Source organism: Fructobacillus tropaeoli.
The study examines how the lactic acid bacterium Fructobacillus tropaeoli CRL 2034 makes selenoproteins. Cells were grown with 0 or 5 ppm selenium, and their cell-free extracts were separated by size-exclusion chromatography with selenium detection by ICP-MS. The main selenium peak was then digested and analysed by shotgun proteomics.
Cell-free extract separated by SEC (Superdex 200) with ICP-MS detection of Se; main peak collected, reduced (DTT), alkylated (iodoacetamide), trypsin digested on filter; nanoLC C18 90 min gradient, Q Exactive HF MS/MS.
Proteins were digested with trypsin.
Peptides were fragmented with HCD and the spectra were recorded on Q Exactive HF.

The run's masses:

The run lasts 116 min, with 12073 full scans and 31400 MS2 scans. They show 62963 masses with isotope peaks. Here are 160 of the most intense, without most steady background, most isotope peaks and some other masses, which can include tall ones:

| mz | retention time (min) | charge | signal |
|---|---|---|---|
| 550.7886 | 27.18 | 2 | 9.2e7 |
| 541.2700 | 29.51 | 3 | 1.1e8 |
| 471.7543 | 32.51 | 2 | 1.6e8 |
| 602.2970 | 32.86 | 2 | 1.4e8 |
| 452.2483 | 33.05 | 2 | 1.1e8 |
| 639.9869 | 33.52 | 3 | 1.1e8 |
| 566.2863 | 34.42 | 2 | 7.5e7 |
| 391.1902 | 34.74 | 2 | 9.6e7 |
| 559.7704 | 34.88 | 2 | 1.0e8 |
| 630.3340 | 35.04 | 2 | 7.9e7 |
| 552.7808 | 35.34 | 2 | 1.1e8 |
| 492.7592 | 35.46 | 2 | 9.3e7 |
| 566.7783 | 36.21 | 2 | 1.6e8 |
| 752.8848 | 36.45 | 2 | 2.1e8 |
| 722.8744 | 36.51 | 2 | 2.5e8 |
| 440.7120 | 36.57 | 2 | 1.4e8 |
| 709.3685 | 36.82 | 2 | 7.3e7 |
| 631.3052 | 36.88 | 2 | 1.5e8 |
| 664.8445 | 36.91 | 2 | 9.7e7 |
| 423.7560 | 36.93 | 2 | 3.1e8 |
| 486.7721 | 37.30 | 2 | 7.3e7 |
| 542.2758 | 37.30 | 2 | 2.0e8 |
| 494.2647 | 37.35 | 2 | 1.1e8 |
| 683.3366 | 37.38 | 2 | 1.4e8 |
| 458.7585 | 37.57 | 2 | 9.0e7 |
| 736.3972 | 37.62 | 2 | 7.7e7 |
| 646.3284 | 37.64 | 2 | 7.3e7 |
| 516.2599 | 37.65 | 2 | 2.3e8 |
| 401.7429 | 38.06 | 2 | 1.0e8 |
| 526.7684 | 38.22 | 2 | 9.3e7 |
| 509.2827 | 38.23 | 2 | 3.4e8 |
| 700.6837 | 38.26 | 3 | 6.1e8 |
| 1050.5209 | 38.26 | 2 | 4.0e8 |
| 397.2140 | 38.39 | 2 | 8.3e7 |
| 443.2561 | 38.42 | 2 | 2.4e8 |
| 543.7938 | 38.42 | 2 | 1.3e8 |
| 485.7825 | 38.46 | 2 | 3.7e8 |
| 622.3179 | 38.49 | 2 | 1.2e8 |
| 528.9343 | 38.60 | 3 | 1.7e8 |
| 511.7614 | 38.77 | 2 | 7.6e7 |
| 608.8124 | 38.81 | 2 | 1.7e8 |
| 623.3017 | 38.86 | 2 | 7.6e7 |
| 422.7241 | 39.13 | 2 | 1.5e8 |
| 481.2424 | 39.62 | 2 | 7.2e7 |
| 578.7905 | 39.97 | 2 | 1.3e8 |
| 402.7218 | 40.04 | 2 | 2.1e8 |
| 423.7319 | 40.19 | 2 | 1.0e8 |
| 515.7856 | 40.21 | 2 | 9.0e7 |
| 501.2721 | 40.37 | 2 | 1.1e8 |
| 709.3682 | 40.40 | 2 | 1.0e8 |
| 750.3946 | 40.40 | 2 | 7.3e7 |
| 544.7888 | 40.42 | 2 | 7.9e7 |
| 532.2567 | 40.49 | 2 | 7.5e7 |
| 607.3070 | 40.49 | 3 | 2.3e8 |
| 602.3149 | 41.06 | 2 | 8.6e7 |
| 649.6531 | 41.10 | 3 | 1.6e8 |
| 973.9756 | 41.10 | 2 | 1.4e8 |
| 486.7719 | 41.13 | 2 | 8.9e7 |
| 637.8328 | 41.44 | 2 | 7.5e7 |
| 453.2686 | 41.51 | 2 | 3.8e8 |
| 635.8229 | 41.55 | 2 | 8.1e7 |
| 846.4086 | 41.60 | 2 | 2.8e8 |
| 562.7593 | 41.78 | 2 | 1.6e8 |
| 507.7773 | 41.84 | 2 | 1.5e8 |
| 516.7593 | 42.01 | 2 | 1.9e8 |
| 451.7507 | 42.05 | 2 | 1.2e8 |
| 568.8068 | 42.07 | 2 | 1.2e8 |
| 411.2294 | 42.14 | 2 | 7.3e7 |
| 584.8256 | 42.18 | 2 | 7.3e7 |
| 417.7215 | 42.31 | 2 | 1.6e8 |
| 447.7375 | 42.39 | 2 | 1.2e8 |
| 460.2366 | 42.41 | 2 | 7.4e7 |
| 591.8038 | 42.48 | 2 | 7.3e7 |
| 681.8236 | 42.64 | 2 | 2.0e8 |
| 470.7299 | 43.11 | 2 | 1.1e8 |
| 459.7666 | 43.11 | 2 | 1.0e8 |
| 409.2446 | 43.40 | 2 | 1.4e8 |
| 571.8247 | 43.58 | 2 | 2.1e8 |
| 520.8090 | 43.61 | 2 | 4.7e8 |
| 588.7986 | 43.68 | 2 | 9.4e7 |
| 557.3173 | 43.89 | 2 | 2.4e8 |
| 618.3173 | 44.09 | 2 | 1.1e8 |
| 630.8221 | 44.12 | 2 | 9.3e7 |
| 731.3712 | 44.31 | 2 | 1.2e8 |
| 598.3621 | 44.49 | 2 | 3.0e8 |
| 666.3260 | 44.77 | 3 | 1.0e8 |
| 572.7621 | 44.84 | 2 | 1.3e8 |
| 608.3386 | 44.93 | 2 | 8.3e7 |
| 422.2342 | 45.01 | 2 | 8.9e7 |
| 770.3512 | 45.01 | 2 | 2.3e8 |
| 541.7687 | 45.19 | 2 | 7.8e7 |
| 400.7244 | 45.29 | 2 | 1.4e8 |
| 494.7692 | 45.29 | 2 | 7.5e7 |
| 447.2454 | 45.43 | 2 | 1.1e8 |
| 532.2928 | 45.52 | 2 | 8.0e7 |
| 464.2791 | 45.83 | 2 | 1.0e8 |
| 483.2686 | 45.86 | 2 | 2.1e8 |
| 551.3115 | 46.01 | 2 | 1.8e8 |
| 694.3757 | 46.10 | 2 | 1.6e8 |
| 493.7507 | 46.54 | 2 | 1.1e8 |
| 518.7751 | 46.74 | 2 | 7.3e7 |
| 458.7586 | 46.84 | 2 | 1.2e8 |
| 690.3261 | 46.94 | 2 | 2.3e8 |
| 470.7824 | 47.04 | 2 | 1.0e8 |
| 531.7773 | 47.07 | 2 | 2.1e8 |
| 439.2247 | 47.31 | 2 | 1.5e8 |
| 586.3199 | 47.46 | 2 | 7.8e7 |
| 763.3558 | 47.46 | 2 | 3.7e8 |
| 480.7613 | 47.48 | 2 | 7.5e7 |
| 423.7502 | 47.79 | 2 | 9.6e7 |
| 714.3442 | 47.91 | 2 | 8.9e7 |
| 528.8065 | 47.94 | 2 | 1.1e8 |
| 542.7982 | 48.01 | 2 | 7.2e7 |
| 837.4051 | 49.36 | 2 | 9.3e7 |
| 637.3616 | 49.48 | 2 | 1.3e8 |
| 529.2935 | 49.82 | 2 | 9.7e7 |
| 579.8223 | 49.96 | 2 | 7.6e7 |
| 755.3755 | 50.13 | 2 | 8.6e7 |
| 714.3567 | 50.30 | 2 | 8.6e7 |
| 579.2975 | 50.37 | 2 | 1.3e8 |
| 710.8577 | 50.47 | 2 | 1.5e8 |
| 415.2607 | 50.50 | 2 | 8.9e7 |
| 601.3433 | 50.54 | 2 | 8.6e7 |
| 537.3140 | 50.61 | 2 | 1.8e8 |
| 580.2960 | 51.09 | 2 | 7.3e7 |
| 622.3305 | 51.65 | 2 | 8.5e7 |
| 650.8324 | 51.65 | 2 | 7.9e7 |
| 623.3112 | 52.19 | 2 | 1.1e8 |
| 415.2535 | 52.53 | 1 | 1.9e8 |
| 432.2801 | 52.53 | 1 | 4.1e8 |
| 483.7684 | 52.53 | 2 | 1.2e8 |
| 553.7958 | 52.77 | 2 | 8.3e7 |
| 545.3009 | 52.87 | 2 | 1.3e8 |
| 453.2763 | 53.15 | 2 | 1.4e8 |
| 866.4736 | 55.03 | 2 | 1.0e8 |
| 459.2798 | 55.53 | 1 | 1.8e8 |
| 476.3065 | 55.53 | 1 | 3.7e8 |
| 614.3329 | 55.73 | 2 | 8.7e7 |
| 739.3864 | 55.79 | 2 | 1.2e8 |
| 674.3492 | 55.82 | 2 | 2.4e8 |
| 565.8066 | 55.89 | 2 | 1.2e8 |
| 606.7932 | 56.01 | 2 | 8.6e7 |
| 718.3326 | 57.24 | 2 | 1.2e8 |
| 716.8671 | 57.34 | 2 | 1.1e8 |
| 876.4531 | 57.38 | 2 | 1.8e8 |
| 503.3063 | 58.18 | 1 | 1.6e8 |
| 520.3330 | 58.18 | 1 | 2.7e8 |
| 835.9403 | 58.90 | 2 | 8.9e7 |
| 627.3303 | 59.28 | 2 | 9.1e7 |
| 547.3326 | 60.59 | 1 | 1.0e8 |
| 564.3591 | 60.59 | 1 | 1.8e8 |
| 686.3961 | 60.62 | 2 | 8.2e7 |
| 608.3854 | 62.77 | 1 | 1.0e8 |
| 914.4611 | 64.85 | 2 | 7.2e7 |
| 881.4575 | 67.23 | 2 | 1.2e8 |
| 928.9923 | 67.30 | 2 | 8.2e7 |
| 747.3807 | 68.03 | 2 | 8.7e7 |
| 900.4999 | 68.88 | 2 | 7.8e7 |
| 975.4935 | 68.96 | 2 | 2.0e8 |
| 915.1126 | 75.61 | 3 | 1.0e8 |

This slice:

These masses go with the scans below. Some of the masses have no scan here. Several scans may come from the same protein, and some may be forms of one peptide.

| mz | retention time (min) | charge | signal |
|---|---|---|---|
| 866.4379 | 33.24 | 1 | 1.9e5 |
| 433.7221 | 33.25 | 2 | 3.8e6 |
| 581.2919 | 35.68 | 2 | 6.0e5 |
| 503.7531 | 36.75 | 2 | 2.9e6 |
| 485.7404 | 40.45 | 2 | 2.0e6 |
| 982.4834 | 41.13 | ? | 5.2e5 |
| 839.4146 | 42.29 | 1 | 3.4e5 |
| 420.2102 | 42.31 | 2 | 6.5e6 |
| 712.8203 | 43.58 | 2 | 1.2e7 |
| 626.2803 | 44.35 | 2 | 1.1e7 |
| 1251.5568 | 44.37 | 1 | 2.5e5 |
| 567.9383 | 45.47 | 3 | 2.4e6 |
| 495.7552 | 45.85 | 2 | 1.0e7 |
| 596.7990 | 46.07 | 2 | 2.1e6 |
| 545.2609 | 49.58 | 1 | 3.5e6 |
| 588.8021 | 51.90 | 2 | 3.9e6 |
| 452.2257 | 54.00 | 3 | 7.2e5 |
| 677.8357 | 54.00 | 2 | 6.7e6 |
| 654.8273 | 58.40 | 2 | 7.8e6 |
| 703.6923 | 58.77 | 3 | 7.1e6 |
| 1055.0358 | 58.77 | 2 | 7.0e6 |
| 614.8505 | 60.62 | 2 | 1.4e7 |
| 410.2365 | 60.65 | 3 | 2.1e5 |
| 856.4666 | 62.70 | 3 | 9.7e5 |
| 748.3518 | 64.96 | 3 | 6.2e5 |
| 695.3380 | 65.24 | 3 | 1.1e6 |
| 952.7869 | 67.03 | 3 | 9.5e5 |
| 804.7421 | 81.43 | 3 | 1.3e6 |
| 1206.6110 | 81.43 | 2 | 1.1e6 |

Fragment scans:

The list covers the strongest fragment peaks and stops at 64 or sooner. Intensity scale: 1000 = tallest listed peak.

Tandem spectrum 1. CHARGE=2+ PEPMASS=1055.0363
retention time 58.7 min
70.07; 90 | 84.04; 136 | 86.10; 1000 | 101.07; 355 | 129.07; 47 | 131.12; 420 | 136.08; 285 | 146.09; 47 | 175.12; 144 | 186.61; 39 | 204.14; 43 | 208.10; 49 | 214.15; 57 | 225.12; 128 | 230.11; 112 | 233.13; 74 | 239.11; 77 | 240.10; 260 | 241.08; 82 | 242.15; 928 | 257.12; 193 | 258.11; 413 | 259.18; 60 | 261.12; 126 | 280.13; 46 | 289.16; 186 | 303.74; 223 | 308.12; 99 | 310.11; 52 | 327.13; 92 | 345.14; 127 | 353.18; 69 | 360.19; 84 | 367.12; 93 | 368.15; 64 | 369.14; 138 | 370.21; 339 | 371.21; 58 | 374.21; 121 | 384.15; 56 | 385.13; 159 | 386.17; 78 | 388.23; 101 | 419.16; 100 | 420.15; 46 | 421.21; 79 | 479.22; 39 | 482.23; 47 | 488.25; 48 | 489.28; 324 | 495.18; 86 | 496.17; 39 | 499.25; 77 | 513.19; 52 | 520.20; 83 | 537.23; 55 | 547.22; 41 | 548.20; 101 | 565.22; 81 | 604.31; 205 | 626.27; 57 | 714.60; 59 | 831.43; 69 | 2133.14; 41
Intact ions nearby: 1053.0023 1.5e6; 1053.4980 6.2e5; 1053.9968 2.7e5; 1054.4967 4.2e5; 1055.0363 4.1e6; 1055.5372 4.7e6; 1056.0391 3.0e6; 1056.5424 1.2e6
Candidate: LQQESGYPYIVNIDTVNR [0.99]
Peak assignments:
immonium P: 70.07
immonium E-18: 84.04
immonium L/I: 86.10
immonium Q: 101.07
immonium Y: 136.08
y1: 175.12
a2: 214.15
b2-17: 225.12
internal-QE-28: 230.11
internal-YP-28: 233.13
internal-QE-18: 240.10
b2: 242.15
internal-QQ: 257.12
internal-QE: 258.11
internal-YP: 261.12
y2: 289.16
internal-SGY: 308.12
internal-QES-18: 327.13
internal-QES: 345.14
b3-17: 353.18
internal-QQE-18: 368.15
b3: 370.21
y3-17: 371.21
internal-PYI: 374.21
internal-QQE: 386.17
y3: 388.23
b4-17: 482.23
y4: 489.28
b4: 499.25
y5: 604.31
b6-17: 626.27
y7: 831.43

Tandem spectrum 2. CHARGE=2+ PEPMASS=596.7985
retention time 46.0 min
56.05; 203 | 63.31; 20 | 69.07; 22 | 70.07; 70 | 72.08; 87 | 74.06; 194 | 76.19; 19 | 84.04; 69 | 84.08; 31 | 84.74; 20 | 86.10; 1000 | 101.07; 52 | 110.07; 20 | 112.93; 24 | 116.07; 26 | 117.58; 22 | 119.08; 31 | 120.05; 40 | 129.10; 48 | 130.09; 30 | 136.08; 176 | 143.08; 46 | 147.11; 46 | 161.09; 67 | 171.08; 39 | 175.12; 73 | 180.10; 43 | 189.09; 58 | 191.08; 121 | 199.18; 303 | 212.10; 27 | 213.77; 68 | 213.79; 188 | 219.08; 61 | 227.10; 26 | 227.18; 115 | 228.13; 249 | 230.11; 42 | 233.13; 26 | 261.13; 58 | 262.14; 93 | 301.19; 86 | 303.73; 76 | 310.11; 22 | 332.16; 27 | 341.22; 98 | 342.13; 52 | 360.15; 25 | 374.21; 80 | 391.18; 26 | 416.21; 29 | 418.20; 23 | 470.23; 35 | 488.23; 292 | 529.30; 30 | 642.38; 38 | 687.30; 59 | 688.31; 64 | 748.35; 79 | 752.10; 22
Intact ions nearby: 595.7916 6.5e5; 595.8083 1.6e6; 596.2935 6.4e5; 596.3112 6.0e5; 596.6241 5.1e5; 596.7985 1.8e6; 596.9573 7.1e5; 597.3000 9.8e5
Candidate: LLM(+15.99)APYPEDK [0.99]
Peak assignments:
immonium P: 70.07
immonium E-18: 84.04
immonium K-17: 84.08
immonium L/I: 86.10
y1-18: 129.10
y1-17: 130.09
immonium Y: 136.08
y1: 147.11
internal-M(+15.99)A-28: 191.08
a2: 199.18
internal-M(+15.99)A: 219.08
internal-PE: 227.10
b2: 227.18
internal-LM(+15.99): 261.13
y2: 262.14
internal-LM(+15.99)A: 332.16
internal-PED: 342.13
b3: 374.21
y3: 391.18
y4-18: 470.23
y4: 488.23
y6: 748.35

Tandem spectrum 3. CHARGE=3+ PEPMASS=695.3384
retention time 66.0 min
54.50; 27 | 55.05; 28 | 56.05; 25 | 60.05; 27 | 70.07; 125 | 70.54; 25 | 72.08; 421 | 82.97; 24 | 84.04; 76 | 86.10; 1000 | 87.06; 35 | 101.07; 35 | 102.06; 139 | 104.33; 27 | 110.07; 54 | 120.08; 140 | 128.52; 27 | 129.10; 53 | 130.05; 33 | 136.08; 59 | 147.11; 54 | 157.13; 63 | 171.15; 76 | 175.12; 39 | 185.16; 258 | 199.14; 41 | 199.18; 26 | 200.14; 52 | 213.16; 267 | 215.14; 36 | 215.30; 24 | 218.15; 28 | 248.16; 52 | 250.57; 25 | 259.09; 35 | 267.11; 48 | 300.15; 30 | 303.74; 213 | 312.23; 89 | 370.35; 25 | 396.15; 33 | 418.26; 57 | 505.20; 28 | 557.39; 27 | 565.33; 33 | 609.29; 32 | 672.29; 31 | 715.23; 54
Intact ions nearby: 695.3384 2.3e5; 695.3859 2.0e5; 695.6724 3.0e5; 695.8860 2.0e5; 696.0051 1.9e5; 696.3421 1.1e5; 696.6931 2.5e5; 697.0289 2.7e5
Candidate: EHEYIEELGSANFFGITK [0.90]
Peak assignments:
immonium S: 60.05
immonium E-18: 84.04
immonium L/I: 86.10
immonium N: 87.06
a1: 102.06
immonium H: 110.07
immonium F: 120.08
y1-18: 129.10
immonium Y: 136.08
y1: 147.11
internal-IT: 215.14
y2: 248.16
internal-EE: 259.09
b2: 267.11
internal-ELG: 300.15
b3: 396.15
y4: 418.26
y5: 565.33
b5: 672.29

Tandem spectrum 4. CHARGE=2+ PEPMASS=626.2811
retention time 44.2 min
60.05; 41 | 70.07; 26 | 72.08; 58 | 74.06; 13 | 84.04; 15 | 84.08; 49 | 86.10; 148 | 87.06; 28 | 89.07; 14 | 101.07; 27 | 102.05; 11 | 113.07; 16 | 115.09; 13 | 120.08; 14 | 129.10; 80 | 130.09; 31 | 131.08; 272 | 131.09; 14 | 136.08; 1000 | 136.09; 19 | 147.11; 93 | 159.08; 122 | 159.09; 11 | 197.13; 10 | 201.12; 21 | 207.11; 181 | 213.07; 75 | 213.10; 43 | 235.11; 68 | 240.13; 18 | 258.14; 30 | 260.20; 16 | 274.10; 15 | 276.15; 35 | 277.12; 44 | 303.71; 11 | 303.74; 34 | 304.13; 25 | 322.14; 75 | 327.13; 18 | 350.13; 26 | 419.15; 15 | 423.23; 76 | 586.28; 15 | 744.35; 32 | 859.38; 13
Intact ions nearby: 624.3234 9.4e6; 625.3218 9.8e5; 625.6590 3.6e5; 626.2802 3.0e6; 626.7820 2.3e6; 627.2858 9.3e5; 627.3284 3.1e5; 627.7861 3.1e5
Candidate: SAYADGTYFEK [0.99]
Peak assignments:
a1: 60.05
immonium T: 74.06
immonium E-18: 84.04
immonium K-17: 84.08
immonium E: 102.05
immonium F: 120.08
y1-18: 129.10
y1-17: 130.09
a2: 131.08
immonium Y: 136.08
y1: 147.11
b2: 159.08
internal-AY-28: 207.11
internal-AY: 235.11
y2-18: 258.14
internal-DGT: 274.10
y2: 276.15
internal-FE: 277.12
b3-18: 304.13
b3: 322.14
internal-YAD: 350.13
y3: 423.23
y4: 586.28
y6: 744.35
y7: 859.38

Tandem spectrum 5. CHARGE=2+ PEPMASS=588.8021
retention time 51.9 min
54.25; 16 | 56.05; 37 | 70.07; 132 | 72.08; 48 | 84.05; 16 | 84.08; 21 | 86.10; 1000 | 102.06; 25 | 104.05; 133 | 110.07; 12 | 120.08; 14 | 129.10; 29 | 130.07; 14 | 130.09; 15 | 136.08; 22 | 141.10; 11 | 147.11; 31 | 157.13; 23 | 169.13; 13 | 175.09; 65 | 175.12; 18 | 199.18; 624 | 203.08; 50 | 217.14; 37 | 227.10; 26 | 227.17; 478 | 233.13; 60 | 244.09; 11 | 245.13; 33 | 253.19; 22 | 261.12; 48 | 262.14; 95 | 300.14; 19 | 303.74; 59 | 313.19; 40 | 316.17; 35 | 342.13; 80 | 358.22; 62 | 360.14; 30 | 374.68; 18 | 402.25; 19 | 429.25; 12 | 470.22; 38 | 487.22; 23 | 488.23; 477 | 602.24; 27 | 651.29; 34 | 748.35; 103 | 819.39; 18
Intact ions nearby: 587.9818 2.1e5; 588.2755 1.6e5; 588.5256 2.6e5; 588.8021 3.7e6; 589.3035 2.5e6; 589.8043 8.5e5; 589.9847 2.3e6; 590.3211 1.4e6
Against scan 2, the neutral mass is about 15.99 Da lighter. The peaks in common include that scan's b2, y1, y2, y4 and y6. Moved by the same mass: scan 2's b3 to 358.22.
Candidate: LLMAPYPEDK [0.99]
Peak assignments:
immonium P: 70.07
immonium E-18: 84.05
immonium K-17: 84.08
immonium L/I: 86.10
immonium E: 102.06
immonium M: 104.05
y1-18: 129.10
y1-17: 130.09
immonium Y: 136.08
y1: 147.11
internal-MA-28: 175.09
a2: 199.18
internal-MA: 203.08
internal-LM-28: 217.14
internal-PE: 227.10
b2: 227.17
internal-PY-28: 233.13
internal-LM: 245.13
internal-PY: 261.12
y2: 262.14
internal-MAP: 300.14
internal-LMA: 316.17
internal-PED: 342.13
b3: 358.22
y6(2+): 374.68
b4: 429.25
y4-18: 470.22
internal-PYPE: 487.22
y4: 488.23
internal-PYPED: 602.24
y5: 651.29
y6: 748.35
y7: 819.39

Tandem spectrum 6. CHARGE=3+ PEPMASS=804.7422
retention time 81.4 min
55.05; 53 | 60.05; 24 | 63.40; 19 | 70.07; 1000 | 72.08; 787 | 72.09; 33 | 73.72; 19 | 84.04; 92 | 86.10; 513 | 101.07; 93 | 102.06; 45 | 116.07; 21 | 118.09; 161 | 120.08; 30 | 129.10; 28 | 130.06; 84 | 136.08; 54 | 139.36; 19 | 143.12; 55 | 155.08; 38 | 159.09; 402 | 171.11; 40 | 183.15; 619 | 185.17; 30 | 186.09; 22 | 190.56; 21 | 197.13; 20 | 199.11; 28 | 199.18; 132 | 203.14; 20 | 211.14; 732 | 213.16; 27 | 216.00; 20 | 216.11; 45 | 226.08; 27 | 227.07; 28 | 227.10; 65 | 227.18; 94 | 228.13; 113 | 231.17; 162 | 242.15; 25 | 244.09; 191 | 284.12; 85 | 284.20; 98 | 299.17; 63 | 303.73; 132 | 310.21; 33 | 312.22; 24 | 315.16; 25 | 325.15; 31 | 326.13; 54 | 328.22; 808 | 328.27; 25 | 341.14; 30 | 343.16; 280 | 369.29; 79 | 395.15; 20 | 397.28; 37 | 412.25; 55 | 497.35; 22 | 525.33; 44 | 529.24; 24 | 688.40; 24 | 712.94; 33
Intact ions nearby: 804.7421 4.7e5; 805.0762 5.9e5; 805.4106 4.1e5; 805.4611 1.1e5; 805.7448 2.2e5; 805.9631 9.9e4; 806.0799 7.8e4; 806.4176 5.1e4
Candidate: LIGIQYGDQEGPEGWVQDVPLV [0.90]
Peak assignments:
immonium P: 70.07
immonium V: 72.08
immonium E-18: 84.04
immonium L/I: 86.10
immonium Q: 101.07
immonium E: 102.06
y1: 118.09
immonium Y: 136.08
internal-IG-28: 143.12
internal-GP: 155.08
immonium W: 159.09
internal-IG: 171.11
internal-PL-28: 183.15
internal-VP: 197.13
internal-PE-28: 199.11
a2: 199.18
internal-PL: 211.14
y2-18: 213.16
internal-PE: 227.10
b2: 227.18
internal-VQ: 228.13
y2: 231.17
internal-IQ: 242.15
internal-EGP: 284.12
b3: 284.20
internal-GIQ: 299.17
y3-18: 310.21
y3: 328.22
internal-VQD: 343.16
a4: 369.29
b4: 397.28
internal-IGIQ: 412.25
b5: 525.33
internal-WVQD: 529.24
b6: 688.40

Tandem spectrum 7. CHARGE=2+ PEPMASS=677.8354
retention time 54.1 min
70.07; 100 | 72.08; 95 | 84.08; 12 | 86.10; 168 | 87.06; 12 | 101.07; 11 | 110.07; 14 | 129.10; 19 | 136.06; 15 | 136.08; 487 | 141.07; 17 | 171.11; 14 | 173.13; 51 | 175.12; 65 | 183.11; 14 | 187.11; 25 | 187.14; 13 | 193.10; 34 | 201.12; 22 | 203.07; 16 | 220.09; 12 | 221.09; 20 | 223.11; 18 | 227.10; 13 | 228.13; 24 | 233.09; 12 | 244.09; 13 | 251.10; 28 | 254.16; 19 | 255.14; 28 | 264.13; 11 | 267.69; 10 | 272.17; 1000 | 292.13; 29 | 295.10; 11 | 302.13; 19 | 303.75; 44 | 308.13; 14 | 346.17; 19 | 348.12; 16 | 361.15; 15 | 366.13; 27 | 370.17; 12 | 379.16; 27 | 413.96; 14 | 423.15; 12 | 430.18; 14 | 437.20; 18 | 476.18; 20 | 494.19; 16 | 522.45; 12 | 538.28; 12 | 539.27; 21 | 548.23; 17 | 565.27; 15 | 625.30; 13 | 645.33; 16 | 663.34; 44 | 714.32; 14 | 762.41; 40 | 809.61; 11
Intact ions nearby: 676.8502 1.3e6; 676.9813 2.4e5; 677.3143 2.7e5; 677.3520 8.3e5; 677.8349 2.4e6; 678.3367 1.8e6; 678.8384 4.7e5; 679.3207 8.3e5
Candidate: AGYSDVVYLDPR [0.99]
Peak assignments:
immonium P: 70.07
immonium V: 72.08
immonium L/I: 86.10
a2: 101.07
immonium Y: 136.08
y1: 175.12
internal-GY-28: 193.10
internal-SD: 203.07
internal-GY: 221.09
internal-YS-28: 223.11
internal-YS-18: 233.09
internal-YS: 251.10
y2-18: 254.16
y2-17: 255.14
a3: 264.13
y2: 272.17
b3: 292.13
internal-SDV: 302.13
internal-GYS: 308.13
internal-YSD-18: 348.12
b4-18: 361.15
internal-YSD: 366.13
y3-17: 370.17
b4: 379.16
internal-GYSD: 423.15
b5-18: 476.18
b5: 494.19
y5-18: 645.33
y5: 663.34
y6: 762.41

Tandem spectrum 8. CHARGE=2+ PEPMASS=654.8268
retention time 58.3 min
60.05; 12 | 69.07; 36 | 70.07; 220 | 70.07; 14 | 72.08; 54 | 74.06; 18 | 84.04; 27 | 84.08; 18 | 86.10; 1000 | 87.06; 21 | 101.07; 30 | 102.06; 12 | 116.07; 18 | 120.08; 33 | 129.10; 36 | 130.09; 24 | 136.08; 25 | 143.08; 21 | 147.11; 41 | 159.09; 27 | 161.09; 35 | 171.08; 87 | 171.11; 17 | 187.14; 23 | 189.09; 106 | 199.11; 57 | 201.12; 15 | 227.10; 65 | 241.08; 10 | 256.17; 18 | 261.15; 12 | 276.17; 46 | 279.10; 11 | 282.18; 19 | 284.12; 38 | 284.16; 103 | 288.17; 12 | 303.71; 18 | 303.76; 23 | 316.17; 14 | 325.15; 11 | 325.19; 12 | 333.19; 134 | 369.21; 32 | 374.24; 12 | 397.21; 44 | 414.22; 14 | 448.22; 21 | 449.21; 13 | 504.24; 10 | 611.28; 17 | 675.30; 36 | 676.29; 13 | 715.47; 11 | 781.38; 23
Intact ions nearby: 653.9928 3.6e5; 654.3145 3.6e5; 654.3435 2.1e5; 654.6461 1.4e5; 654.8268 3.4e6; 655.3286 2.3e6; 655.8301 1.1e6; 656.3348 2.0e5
Candidate: STIPEGLYDWK [0.99]
Peak assignments:
a1: 60.05
immonium P: 70.07
immonium T: 74.06
immonium E-18: 84.04
immonium K-17: 84.08
immonium L/I: 86.10
immonium E: 102.06
y1-18: 129.10
y1-17: 130.09
immonium Y: 136.08
y1: 147.11
immonium W: 159.09
a2: 161.09
b2-18: 171.08
internal-GL: 171.11
b2: 189.09
internal-PE-28: 199.11
internal-PE: 227.10
internal-PEG: 284.12
b3-18: 284.16
y2-17: 316.17
y2: 333.19
internal-IPEG: 397.21
y3: 448.22
y8(2+): 504.24
y4: 611.28
internal-PEGLYD: 675.30
y6: 781.38

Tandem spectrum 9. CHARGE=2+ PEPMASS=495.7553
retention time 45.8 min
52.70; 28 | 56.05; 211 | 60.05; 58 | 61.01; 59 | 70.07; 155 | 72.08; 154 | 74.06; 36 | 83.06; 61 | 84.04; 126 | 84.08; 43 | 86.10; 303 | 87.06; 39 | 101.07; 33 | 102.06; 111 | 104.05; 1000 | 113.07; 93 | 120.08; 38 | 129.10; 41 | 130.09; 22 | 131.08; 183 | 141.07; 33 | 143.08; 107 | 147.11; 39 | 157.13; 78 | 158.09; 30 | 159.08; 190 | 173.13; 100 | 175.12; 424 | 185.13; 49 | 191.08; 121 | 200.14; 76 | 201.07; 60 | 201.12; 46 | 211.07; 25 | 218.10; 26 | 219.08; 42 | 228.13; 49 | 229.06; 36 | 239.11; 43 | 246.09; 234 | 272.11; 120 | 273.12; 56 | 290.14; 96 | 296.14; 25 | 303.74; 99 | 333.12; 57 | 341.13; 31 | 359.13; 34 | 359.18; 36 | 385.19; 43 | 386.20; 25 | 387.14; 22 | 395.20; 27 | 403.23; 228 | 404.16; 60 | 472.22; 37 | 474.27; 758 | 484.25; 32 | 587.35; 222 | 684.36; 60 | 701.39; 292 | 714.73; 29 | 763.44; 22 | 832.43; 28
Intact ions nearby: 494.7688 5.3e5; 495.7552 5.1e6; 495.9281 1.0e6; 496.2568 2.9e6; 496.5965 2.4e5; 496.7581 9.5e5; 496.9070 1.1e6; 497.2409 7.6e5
Candidate: ASMNIALDR [0.99]
Peak assignments:
immonium S: 60.05
immonium L/I: 86.10
immonium N: 87.06
immonium M: 104.05
a2: 131.08
b2-18: 141.07
internal-IA-28: 157.13
y1-17: 158.09
b2: 159.08
y1: 175.12
internal-IA: 185.13
internal-SM-28: 191.08
internal-NI-28: 200.14
internal-SM-18: 201.07
internal-MN-28: 218.10
internal-SM: 219.08
internal-NI: 228.13
internal-MN: 246.09
b3-18: 272.11
y2-17: 273.12
y2: 290.14
internal-SMN: 333.12
y3-17: 386.20
b4-17: 387.14
y3: 403.23
b4: 404.16
y4: 474.27
y5: 587.35
y6-17: 684.36
y6: 701.39
y7: 832.43

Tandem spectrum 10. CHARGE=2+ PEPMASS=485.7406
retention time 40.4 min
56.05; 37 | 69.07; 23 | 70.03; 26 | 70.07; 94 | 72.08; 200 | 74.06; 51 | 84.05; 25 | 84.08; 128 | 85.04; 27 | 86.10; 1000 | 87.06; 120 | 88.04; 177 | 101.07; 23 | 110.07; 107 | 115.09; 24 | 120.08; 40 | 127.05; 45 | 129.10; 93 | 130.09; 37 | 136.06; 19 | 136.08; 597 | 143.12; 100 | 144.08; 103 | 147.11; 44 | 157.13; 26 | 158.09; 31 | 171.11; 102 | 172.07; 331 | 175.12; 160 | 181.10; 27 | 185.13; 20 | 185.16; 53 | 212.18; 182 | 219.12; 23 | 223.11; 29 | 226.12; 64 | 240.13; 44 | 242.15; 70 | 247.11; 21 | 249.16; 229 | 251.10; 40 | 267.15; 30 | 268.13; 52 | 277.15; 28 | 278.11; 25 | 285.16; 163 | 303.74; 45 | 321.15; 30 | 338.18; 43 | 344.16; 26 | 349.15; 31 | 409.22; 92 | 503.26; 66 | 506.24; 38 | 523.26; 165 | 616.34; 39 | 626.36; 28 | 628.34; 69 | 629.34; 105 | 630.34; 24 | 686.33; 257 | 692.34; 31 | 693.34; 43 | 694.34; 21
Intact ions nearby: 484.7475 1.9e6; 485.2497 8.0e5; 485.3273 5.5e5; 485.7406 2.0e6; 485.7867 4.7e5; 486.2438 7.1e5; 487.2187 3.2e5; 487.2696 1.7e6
Candidate: NGLYNAYR [0.99]
Peak assignments:
immonium L/I: 86.10
a1: 87.06
immonium Y: 136.08
internal-GL-28: 143.12
a2: 144.08
y1-17: 158.09
internal-GL: 171.11
b2: 172.07
y1: 175.12
internal-LY-28: 249.16
b3-18: 267.15
b3-17: 268.13
internal-LY: 277.15
internal-YN: 278.11
b3: 285.16
y2-17: 321.15
y2: 338.18
internal-YNA: 349.15
y3: 409.22
y4-17: 506.24
y4: 523.26
y5: 686.33

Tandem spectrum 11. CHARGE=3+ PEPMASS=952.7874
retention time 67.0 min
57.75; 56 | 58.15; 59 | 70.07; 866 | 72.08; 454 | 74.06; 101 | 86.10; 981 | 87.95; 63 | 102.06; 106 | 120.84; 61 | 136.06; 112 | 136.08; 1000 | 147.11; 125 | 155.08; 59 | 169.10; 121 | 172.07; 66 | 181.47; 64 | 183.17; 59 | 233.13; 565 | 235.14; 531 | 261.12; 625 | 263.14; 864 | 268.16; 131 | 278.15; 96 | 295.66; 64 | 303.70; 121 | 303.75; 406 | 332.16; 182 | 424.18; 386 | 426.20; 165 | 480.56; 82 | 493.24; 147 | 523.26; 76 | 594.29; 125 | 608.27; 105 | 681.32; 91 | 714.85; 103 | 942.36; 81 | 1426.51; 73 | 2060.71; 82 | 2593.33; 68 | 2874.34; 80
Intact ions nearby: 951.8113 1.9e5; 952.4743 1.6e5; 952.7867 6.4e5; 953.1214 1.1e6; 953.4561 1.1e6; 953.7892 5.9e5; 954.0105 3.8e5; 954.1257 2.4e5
Candidate: VYYPAPGLSNETLPYYVSAYDTNMK [0.90]
Peak assignments:
immonium P: 70.07
immonium V: 72.08
y1(2+): 74.06
immonium L/I: 86.10
immonium E: 102.06
immonium Y: 136.08
y1: 147.11
internal-PG: 155.08
internal-PA: 169.10
a2: 235.14
y2-17: 261.12
b2: 263.14
internal-PGL: 268.16
y2: 278.15
internal-YPA: 332.16
internal-YYP: 424.18
b3: 426.20
y4: 493.24
b5: 594.29
y5: 608.27
internal-PYYVSA: 681.32

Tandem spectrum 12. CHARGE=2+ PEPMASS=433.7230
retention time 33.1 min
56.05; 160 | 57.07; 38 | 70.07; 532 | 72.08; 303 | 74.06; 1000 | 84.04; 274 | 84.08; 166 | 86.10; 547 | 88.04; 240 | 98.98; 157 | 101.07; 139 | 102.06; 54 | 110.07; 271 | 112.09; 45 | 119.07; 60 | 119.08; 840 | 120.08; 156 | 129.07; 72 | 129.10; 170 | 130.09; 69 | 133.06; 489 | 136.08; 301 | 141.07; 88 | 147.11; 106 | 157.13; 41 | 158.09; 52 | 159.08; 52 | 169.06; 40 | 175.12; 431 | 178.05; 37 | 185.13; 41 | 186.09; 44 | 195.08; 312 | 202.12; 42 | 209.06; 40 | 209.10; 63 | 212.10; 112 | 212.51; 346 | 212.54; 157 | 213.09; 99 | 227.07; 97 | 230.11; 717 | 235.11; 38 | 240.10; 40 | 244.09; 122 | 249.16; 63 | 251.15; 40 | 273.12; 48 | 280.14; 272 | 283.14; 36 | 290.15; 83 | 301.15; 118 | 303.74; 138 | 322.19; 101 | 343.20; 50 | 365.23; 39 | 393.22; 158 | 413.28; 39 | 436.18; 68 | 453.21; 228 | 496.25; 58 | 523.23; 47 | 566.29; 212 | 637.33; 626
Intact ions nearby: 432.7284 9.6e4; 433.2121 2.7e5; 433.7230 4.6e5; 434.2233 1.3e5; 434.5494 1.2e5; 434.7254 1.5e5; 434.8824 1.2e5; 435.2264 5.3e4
Candidate: TQALYDR [0.99]
Peak assignments:
a1: 74.06
immonium Q-17: 84.04
immonium L/I: 86.10
immonium D: 88.04
immonium Q: 101.07
immonium R-17: 112.09
immonium Y: 136.08
internal-AL-28: 157.13
y1-17: 158.09
y1: 175.12
internal-AL: 185.13
a2: 202.12
b2-18: 212.10
b2-17: 213.09
b2: 230.11
y2-17: 273.12
b3-18: 283.14
y2: 290.15
b3: 301.15
y3-17: 436.18
y3: 453.21
y4: 566.29
y5: 637.33

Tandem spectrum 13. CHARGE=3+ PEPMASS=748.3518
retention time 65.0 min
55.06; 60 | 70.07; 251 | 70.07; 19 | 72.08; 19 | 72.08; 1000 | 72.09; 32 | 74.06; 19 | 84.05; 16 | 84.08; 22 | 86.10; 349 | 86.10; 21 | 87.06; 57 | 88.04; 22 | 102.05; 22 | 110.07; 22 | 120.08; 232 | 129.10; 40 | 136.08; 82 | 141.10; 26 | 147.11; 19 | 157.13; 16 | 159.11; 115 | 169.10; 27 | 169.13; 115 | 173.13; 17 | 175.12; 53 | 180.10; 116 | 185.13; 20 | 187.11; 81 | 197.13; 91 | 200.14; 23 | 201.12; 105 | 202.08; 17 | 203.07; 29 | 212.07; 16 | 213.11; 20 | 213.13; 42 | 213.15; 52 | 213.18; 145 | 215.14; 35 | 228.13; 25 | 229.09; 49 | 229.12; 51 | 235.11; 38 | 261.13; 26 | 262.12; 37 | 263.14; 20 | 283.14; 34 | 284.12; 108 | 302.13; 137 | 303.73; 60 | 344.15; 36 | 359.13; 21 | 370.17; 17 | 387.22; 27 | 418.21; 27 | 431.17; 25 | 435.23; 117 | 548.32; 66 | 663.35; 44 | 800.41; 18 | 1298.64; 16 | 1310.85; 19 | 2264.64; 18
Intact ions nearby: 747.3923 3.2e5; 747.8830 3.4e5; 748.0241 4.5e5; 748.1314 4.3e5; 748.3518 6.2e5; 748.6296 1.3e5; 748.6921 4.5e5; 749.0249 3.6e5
Candidate: VSDLDFNN(+0.98)LGFGYHDLPYR [0.45] / VSDLDFN(+0.98)NLGFGYHDLPYR [0.45]
Peak assignments, taking the likeliest candidate:
immonium P: 70.07
immonium V: 72.08
immonium L/I: 86.10
immonium N: 87.06
immonium D: 88.04
immonium H: 110.07
immonium F: 120.08
immonium Y: 136.08
a2: 159.11
b2-18: 169.10
y1: 175.12
b2: 187.11
internal-DL-28: 201.12
internal-SD: 203.07
internal-DL: 229.12
internal-FN: 262.12
b3-18: 284.12
b3: 302.13
internal-DLD: 344.15
y3-17: 418.21
internal-SDLD: 431.17
y3: 435.23
y4: 548.32
y5: 663.35
y6: 800.41

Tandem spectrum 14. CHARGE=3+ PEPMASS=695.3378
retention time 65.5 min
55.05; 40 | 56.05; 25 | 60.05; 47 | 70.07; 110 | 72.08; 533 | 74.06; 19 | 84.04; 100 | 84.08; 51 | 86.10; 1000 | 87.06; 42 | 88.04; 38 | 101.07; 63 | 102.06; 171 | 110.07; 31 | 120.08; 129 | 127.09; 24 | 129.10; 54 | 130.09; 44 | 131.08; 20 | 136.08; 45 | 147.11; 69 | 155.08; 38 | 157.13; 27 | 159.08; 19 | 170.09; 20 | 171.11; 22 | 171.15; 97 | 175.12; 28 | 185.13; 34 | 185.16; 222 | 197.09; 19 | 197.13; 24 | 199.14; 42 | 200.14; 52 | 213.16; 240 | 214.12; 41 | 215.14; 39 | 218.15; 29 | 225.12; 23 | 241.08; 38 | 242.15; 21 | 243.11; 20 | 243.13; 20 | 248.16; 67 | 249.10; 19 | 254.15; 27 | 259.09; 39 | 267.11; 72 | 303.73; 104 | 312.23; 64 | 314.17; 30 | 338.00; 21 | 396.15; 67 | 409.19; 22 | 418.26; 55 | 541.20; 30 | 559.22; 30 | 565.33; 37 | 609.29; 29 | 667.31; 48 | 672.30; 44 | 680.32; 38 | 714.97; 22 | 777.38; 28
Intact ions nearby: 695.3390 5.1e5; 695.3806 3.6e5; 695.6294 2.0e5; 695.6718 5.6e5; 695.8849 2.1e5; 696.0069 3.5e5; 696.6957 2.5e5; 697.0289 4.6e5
Same precursor as scan 3 and at about the same time. The peaks in common include that scan's b2, b3, b5, y1, y2, y4 and y5.
Candidate: EHEYIEELGSANFFGITK [0.90]
Peak assignments:
immonium S: 60.05
y1(2+): 74.06
immonium E-18: 84.04
immonium K-17: 84.08
immonium L/I: 86.10
immonium N: 87.06
a1: 102.06
immonium H: 110.07
immonium F: 120.08
y1-18: 129.10
y1-17: 130.09
internal-SA-28: 131.08
immonium Y: 136.08
y1: 147.11
internal-SA: 159.08
internal-LG: 171.11
internal-IT-18: 197.13
internal-IT: 215.14
internal-IE-18: 225.12
internal-EE-18: 241.08
internal-IE: 243.13
y2: 248.16
b2-18: 249.10
internal-EE: 259.09
b2: 267.11
b3: 396.15
internal-NFF: 409.19
y4: 418.26
b4-18: 541.20
b4: 559.22
y5: 565.33
b5: 672.30

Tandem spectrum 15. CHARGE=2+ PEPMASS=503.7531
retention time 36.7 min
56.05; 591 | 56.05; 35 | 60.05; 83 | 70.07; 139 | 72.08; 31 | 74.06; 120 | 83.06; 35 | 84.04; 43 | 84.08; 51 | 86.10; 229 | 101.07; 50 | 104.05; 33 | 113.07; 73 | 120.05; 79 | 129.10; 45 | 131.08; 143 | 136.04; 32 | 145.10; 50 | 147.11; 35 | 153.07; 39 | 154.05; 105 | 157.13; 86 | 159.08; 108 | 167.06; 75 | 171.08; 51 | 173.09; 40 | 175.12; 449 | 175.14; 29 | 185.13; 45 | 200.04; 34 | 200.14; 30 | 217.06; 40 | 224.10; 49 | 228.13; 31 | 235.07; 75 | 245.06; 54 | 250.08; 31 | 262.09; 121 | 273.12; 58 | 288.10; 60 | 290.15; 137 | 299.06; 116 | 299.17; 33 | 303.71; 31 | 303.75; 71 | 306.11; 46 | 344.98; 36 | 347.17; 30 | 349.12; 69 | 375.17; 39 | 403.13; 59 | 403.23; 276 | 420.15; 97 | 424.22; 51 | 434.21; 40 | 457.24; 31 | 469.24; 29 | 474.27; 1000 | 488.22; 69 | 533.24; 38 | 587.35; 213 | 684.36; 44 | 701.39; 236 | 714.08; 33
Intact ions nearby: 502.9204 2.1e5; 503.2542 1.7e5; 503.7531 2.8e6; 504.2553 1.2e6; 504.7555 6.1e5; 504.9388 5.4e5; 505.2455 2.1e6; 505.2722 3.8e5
Compared with scan 9, this peptide measures about 16.00 Da heavier. Recurring here: that scan's b2, y1, y2, y3, y4, y5 and y6. Shifted by that mass: that scan's b4 to 420.15.
Candidate: ASM(+15.99)NIALDR [0.99]
Peak assignments:
immonium S: 60.05
immonium L/I: 86.10
immonium M: 104.05
a2: 131.08
internal-IA-28: 157.13
b2: 159.08
y1: 175.12
internal-IA: 185.13
internal-NI-28: 200.14
internal-SM(+15.99)-18: 217.06
internal-NI: 228.13
internal-SM(+15.99): 235.07
internal-M(+15.99)N: 262.09
y2-17: 273.12
b3-18: 288.10
y2: 290.15
internal-NIA: 299.17
b3: 306.11
internal-SM(+15.99)N: 349.12
b4-17: 403.13
y3: 403.23
b4: 420.15
y4-17: 457.24
b5-64: 469.24
y4: 474.27
b5: 533.24
y5: 587.35
y6-17: 684.36
y6: 701.39

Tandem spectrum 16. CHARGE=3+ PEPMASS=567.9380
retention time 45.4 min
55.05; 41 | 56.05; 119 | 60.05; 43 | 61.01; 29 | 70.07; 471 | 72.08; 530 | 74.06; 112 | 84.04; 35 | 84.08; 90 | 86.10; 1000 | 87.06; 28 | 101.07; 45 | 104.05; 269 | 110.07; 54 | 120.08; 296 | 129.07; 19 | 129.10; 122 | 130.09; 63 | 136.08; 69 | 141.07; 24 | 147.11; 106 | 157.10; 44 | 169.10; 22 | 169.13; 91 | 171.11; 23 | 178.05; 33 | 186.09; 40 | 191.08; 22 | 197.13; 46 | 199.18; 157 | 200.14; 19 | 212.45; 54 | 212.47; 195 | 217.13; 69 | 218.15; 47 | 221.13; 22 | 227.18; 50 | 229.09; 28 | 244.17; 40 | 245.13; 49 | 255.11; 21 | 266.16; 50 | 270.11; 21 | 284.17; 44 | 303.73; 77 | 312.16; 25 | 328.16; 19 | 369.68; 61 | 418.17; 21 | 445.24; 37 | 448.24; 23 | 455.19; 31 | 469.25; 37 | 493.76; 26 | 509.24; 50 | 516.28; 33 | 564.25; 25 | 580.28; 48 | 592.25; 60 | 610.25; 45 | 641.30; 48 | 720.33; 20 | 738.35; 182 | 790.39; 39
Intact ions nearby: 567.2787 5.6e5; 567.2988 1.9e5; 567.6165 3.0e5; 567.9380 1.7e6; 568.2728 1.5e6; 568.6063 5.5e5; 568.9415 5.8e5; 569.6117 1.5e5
Candidate: VGGNYAASMLPGDNAHK [0.99]
Peak assignments:
immonium S: 60.05
immonium P: 70.07
immonium V: 72.08
y1(2+): 74.06
immonium K-17: 84.08
immonium L/I: 86.10
immonium N: 87.06
immonium M: 104.05
immonium H: 110.07
a2: 129.10
y1-17: 130.09
immonium Y: 136.08
y1: 147.11
b2: 157.10
internal-NA: 186.09
internal-GGN: 229.09
y2-18: 266.16
internal-PGD: 270.11
y2: 284.17
b4: 328.16
y7(2+): 369.68
internal-PGDNA: 455.19
y4: 469.25
internal-PGDNAH: 592.25
y6: 641.30
b8: 720.33
y7: 738.35

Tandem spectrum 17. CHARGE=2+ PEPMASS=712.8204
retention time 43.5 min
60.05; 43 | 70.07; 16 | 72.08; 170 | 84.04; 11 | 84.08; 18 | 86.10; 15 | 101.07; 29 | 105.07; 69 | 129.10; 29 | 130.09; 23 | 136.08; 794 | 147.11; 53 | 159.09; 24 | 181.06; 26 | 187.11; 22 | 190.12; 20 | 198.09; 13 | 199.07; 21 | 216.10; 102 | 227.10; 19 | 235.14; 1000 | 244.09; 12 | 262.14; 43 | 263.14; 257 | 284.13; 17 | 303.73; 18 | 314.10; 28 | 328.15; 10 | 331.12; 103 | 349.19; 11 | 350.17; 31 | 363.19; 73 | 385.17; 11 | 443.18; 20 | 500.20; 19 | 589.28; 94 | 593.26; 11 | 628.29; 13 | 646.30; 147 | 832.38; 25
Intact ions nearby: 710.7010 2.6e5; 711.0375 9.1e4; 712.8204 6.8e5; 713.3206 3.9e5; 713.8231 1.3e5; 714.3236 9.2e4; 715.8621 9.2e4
Candidate: YVSQDWGPETDK [0.99]
Peak assignments:
immonium S: 60.05
immonium P: 70.07
immonium V: 72.08
immonium E-18: 84.04
immonium K-17: 84.08
immonium Q: 101.07
y1-18: 129.10
y1-17: 130.09
immonium Y: 136.08
y1: 147.11
immonium W: 159.09
internal-VS: 187.11
internal-SQ-18: 198.09
internal-SQ: 216.10
internal-PE: 227.10
a2: 235.14
internal-QD: 244.09
y2: 262.14
b2: 263.14
internal-GPE: 284.13
internal-PET: 328.15
internal-SQD: 331.12
b3: 350.17
y3: 363.19
internal-GPET: 385.17
internal-PETD: 443.18
y5: 589.28
b5: 593.26
y6-18: 628.29
y6: 646.30
y7: 832.38

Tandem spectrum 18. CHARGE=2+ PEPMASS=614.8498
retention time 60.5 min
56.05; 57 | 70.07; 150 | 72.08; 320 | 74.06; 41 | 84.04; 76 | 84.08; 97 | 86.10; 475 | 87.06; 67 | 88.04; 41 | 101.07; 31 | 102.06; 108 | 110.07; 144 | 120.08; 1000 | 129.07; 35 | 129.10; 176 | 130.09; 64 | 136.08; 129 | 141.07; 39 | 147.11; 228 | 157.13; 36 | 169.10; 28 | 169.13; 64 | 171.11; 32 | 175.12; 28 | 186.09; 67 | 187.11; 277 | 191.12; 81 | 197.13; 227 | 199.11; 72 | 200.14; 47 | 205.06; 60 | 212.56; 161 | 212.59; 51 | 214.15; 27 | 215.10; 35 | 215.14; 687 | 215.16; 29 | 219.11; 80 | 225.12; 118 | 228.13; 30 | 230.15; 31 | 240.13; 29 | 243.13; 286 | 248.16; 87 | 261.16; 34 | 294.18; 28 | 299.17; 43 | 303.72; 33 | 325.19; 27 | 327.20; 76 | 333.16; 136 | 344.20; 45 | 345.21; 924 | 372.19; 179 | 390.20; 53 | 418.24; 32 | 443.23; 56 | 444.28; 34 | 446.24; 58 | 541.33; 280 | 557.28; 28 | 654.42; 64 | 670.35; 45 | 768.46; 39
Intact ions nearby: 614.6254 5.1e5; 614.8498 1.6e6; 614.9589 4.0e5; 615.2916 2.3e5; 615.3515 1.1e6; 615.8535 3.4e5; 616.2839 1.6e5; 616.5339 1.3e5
Candidate: ELFANLPVPTK [0.99]
Peak assignments:
immonium P: 70.07
immonium V: 72.08
immonium T: 74.06
immonium E-18: 84.04
immonium K-17: 84.08
immonium L/I: 86.10
immonium N: 87.06
a1: 102.06
immonium F: 120.08
y1-18: 129.10
y1-17: 130.09
y1: 147.11
internal-PV-28: 169.13
internal-PT-28: 171.11
internal-AN: 186.09
internal-FA-28: 191.12
internal-PV: 197.13
internal-PT: 199.11
internal-NL-28: 200.14
a2: 215.14
internal-FA: 219.11
b2-18: 225.12
internal-NL: 228.13
y2-18: 230.15
b2: 243.13
y2: 248.16
internal-LF: 261.16
internal-PVP: 294.18
internal-ANL: 299.17
internal-NLP: 325.19
y3-18: 327.20
internal-FAN: 333.16
y3: 345.21
b3-18: 372.19
b3: 390.20
b4-18: 443.23
y4: 444.28
internal-LFAN: 446.24
y5: 541.33
b5-18: 557.28
y6: 654.42
b6-18: 670.35
y7: 768.46

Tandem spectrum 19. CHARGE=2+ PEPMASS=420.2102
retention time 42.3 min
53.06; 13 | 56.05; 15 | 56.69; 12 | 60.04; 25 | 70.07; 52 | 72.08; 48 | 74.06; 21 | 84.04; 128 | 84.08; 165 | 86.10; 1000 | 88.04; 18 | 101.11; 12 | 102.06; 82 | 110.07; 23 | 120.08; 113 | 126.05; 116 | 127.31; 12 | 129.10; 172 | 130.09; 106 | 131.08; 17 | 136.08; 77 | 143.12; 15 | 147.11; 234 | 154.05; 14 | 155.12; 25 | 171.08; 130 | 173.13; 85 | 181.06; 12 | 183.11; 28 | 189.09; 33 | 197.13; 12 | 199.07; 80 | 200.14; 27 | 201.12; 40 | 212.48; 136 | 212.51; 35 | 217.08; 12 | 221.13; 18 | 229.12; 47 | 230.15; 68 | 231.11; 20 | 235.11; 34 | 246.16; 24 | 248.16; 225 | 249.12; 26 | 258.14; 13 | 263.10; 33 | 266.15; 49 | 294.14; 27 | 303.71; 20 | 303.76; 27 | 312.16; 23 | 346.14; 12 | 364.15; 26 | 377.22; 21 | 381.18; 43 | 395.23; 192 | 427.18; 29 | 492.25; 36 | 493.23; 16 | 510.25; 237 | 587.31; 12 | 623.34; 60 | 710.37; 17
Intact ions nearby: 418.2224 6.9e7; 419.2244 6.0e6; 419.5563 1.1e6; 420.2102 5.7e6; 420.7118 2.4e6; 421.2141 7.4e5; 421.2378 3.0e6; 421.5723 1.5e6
Candidate: ESLDFTK [0.99]
Peak assignments:
immonium S: 60.04
immonium T: 74.06
immonium E-18: 84.04
immonium K-17: 84.08
immonium L/I: 86.10
immonium D: 88.04
immonium K: 101.11
a1: 102.06
immonium F: 120.08
y1-18: 129.10
y1-17: 130.09
y1: 147.11
internal-SL-28: 173.13
internal-SL-18: 183.11
a2: 189.09
b2-18: 199.07
internal-SL: 201.12
b2: 217.08
internal-FT-28: 221.13
internal-LD: 229.12
y2-18: 230.15
internal-FT-18: 231.11
internal-DF-28: 235.11
y2: 248.16
internal-FT: 249.12
internal-DF: 263.10
b3-18: 312.16
internal-DFT-18: 346.14
internal-DFT: 364.15
y3-18: 377.22
y3: 395.23
b4-18: 427.18
y4-18: 492.25
y4-17: 493.23
y4: 510.25
y5: 623.34
y6: 710.37

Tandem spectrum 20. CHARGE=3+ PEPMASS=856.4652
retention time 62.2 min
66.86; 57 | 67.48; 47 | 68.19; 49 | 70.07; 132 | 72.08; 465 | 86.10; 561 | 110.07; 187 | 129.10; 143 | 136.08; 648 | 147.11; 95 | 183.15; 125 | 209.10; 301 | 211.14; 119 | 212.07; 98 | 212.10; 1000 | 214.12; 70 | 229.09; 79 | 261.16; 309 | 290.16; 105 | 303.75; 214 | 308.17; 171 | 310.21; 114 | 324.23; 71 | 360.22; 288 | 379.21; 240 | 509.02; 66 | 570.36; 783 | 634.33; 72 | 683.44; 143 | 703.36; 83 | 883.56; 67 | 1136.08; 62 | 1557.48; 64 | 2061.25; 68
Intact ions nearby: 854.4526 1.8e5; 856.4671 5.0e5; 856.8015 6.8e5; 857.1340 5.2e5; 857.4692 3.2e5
Candidate: HAVAPTGSISYVNNTTASLLPIVNK [0.90]
Peak assignments:
immonium P: 70.07
immonium V: 72.08
immonium L/I: 86.10
immonium H: 110.07
y1-18: 129.10
immonium Y: 136.08
y1: 147.11
internal-LP-28: 183.15
b2: 209.10
internal-LP: 211.14
internal-VN: 214.12
internal-NN: 229.09
y2: 261.16
b3-18: 290.16
b3: 308.17
internal-PIV: 310.21
internal-LLP: 324.23
y3: 360.22
b4: 379.21
y5: 570.36
b7: 634.33
y6: 683.44
b8-18: 703.36
y8: 883.56

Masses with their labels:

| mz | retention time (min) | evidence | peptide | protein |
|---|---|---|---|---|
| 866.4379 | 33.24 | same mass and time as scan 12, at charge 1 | TQALYDR | Branched-chain-amino-acid aminotransferase (A0ABM9MRL8) |
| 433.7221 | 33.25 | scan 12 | TQALYDR | Branched-chain-amino-acid aminotransferase (A0ABM9MRL8) |
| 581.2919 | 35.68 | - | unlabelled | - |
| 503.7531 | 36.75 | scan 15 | ASM(+15.99)NIALDR | Ribonucleoside-diphosphate reductase (A0A3F3H4H7) |
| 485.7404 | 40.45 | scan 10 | NGLYNAYR | Ribonucleoside-diphosphate reductase (A0A3F3H4H7) |
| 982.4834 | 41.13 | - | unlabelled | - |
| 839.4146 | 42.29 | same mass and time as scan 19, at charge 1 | ESLDFTK | Ribonucleoside-diphosphate reductase (A0A3F3H4H7) |
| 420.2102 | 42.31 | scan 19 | ESLDFTK | Ribonucleoside-diphosphate reductase (A0A3F3H4H7) |
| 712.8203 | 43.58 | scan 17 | YVSQDWGPETDK | Ribonucleoside-diphosphate reductase (A0A3F3H4H7) |
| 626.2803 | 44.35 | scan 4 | SAYADGTYFEK | Ribonucleoside-diphosphate reductase (A0A3F3H4H7) |
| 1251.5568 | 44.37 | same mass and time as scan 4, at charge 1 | SAYADGTYFEK | Ribonucleoside-diphosphate reductase (A0A3F3H4H7) |
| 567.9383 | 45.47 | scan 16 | VGGNYAASMLPGDNAHK | Branched-chain-amino-acid aminotransferase (A0ABM9MRL8) |
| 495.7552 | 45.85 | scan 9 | ASMNIALDR | Ribonucleoside-diphosphate reductase (A0A3F3H4H7) |
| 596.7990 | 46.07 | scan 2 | LLM(+15.99)APYPEDK | Branched-chain-amino-acid aminotransferase (A0ABM9MRL8) |
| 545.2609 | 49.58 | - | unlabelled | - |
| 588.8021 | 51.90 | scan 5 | LLMAPYPEDK | Branched-chain-amino-acid aminotransferase (A0ABM9MRL8) |
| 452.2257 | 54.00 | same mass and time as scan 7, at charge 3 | AGYSDVVYLDPR | Branched-chain-amino-acid aminotransferase (A0ABM9MRL8) |
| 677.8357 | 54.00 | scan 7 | AGYSDVVYLDPR | Branched-chain-amino-acid aminotransferase (A0ABM9MRL8) |
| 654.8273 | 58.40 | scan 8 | STIPEGLYDWK | Ribonucleoside-diphosphate reductase (A0A3F3H4H7) |
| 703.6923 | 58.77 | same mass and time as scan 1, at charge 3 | LQQESGYPYIVNIDTVNR | Ribonucleoside-diphosphate reductase (A0A3F3H4H7) |
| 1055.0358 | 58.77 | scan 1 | LQQESGYPYIVNIDTVNR | Ribonucleoside-diphosphate reductase (A0A3F3H4H7) |
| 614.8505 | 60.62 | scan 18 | ELFANLPVPTK | Ribonucleoside-diphosphate reductase (A0A3F3H4H7) |
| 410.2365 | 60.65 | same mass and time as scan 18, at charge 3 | ELFANLPVPTK | Ribonucleoside-diphosphate reductase (A0A3F3H4H7) |
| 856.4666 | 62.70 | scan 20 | HAVAPTGSISYVNNTTASLLPIVNK | Ribonucleoside-diphosphate reductase (A0A3F3H4H7) |
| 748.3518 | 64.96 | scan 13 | VSDLDFNN(+0.98)LGFGYHDLPYR (uncertain) | Branched-chain-amino-acid aminotransferase (A0ABM9MRL8) |
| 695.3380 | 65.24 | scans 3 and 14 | EHEYIEELGSANFFGITK | Branched-chain-amino-acid aminotransferase (A0ABM9MRL8) |
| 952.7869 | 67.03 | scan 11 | VYYPAPGLSNETLPYYVSAYDTNMK | Ribonucleoside-diphosphate reductase (A0A3F3H4H7) |
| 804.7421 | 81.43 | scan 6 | LIGIQYGDQEGPEGWVQDVPLV | Branched-chain-amino-acid aminotransferase (A0ABM9MRL8) |
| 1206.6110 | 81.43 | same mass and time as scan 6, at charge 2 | LIGIQYGDQEGPEGWVQDVPLV | Branched-chain-amino-acid aminotransferase (A0ABM9MRL8) |

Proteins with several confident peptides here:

- Scans 1, 4, 8, 9, 10, 11, 15, 17, 18, 19 and 20: 10 peptides of Ribonucleoside-diphosphate reductase (FTRO_0060910, A0A3F3H4H7). These scans cover residues 353-370, 485-491, 504-512, 522-544, 547-557, 570-602, 614-638 and 663-673 of its 723 residues.
- Scans 2, 3, 5, 6, 7, 12, 13, 14 and 16: 7 peptides of Branched-chain-amino-acid aminotransferase (R53137_KAKDMLNK_00541, A0ABM9MRL8). These scans cover residues 6-24, 93-102, 188-234 and 316-344 of its 344 residues.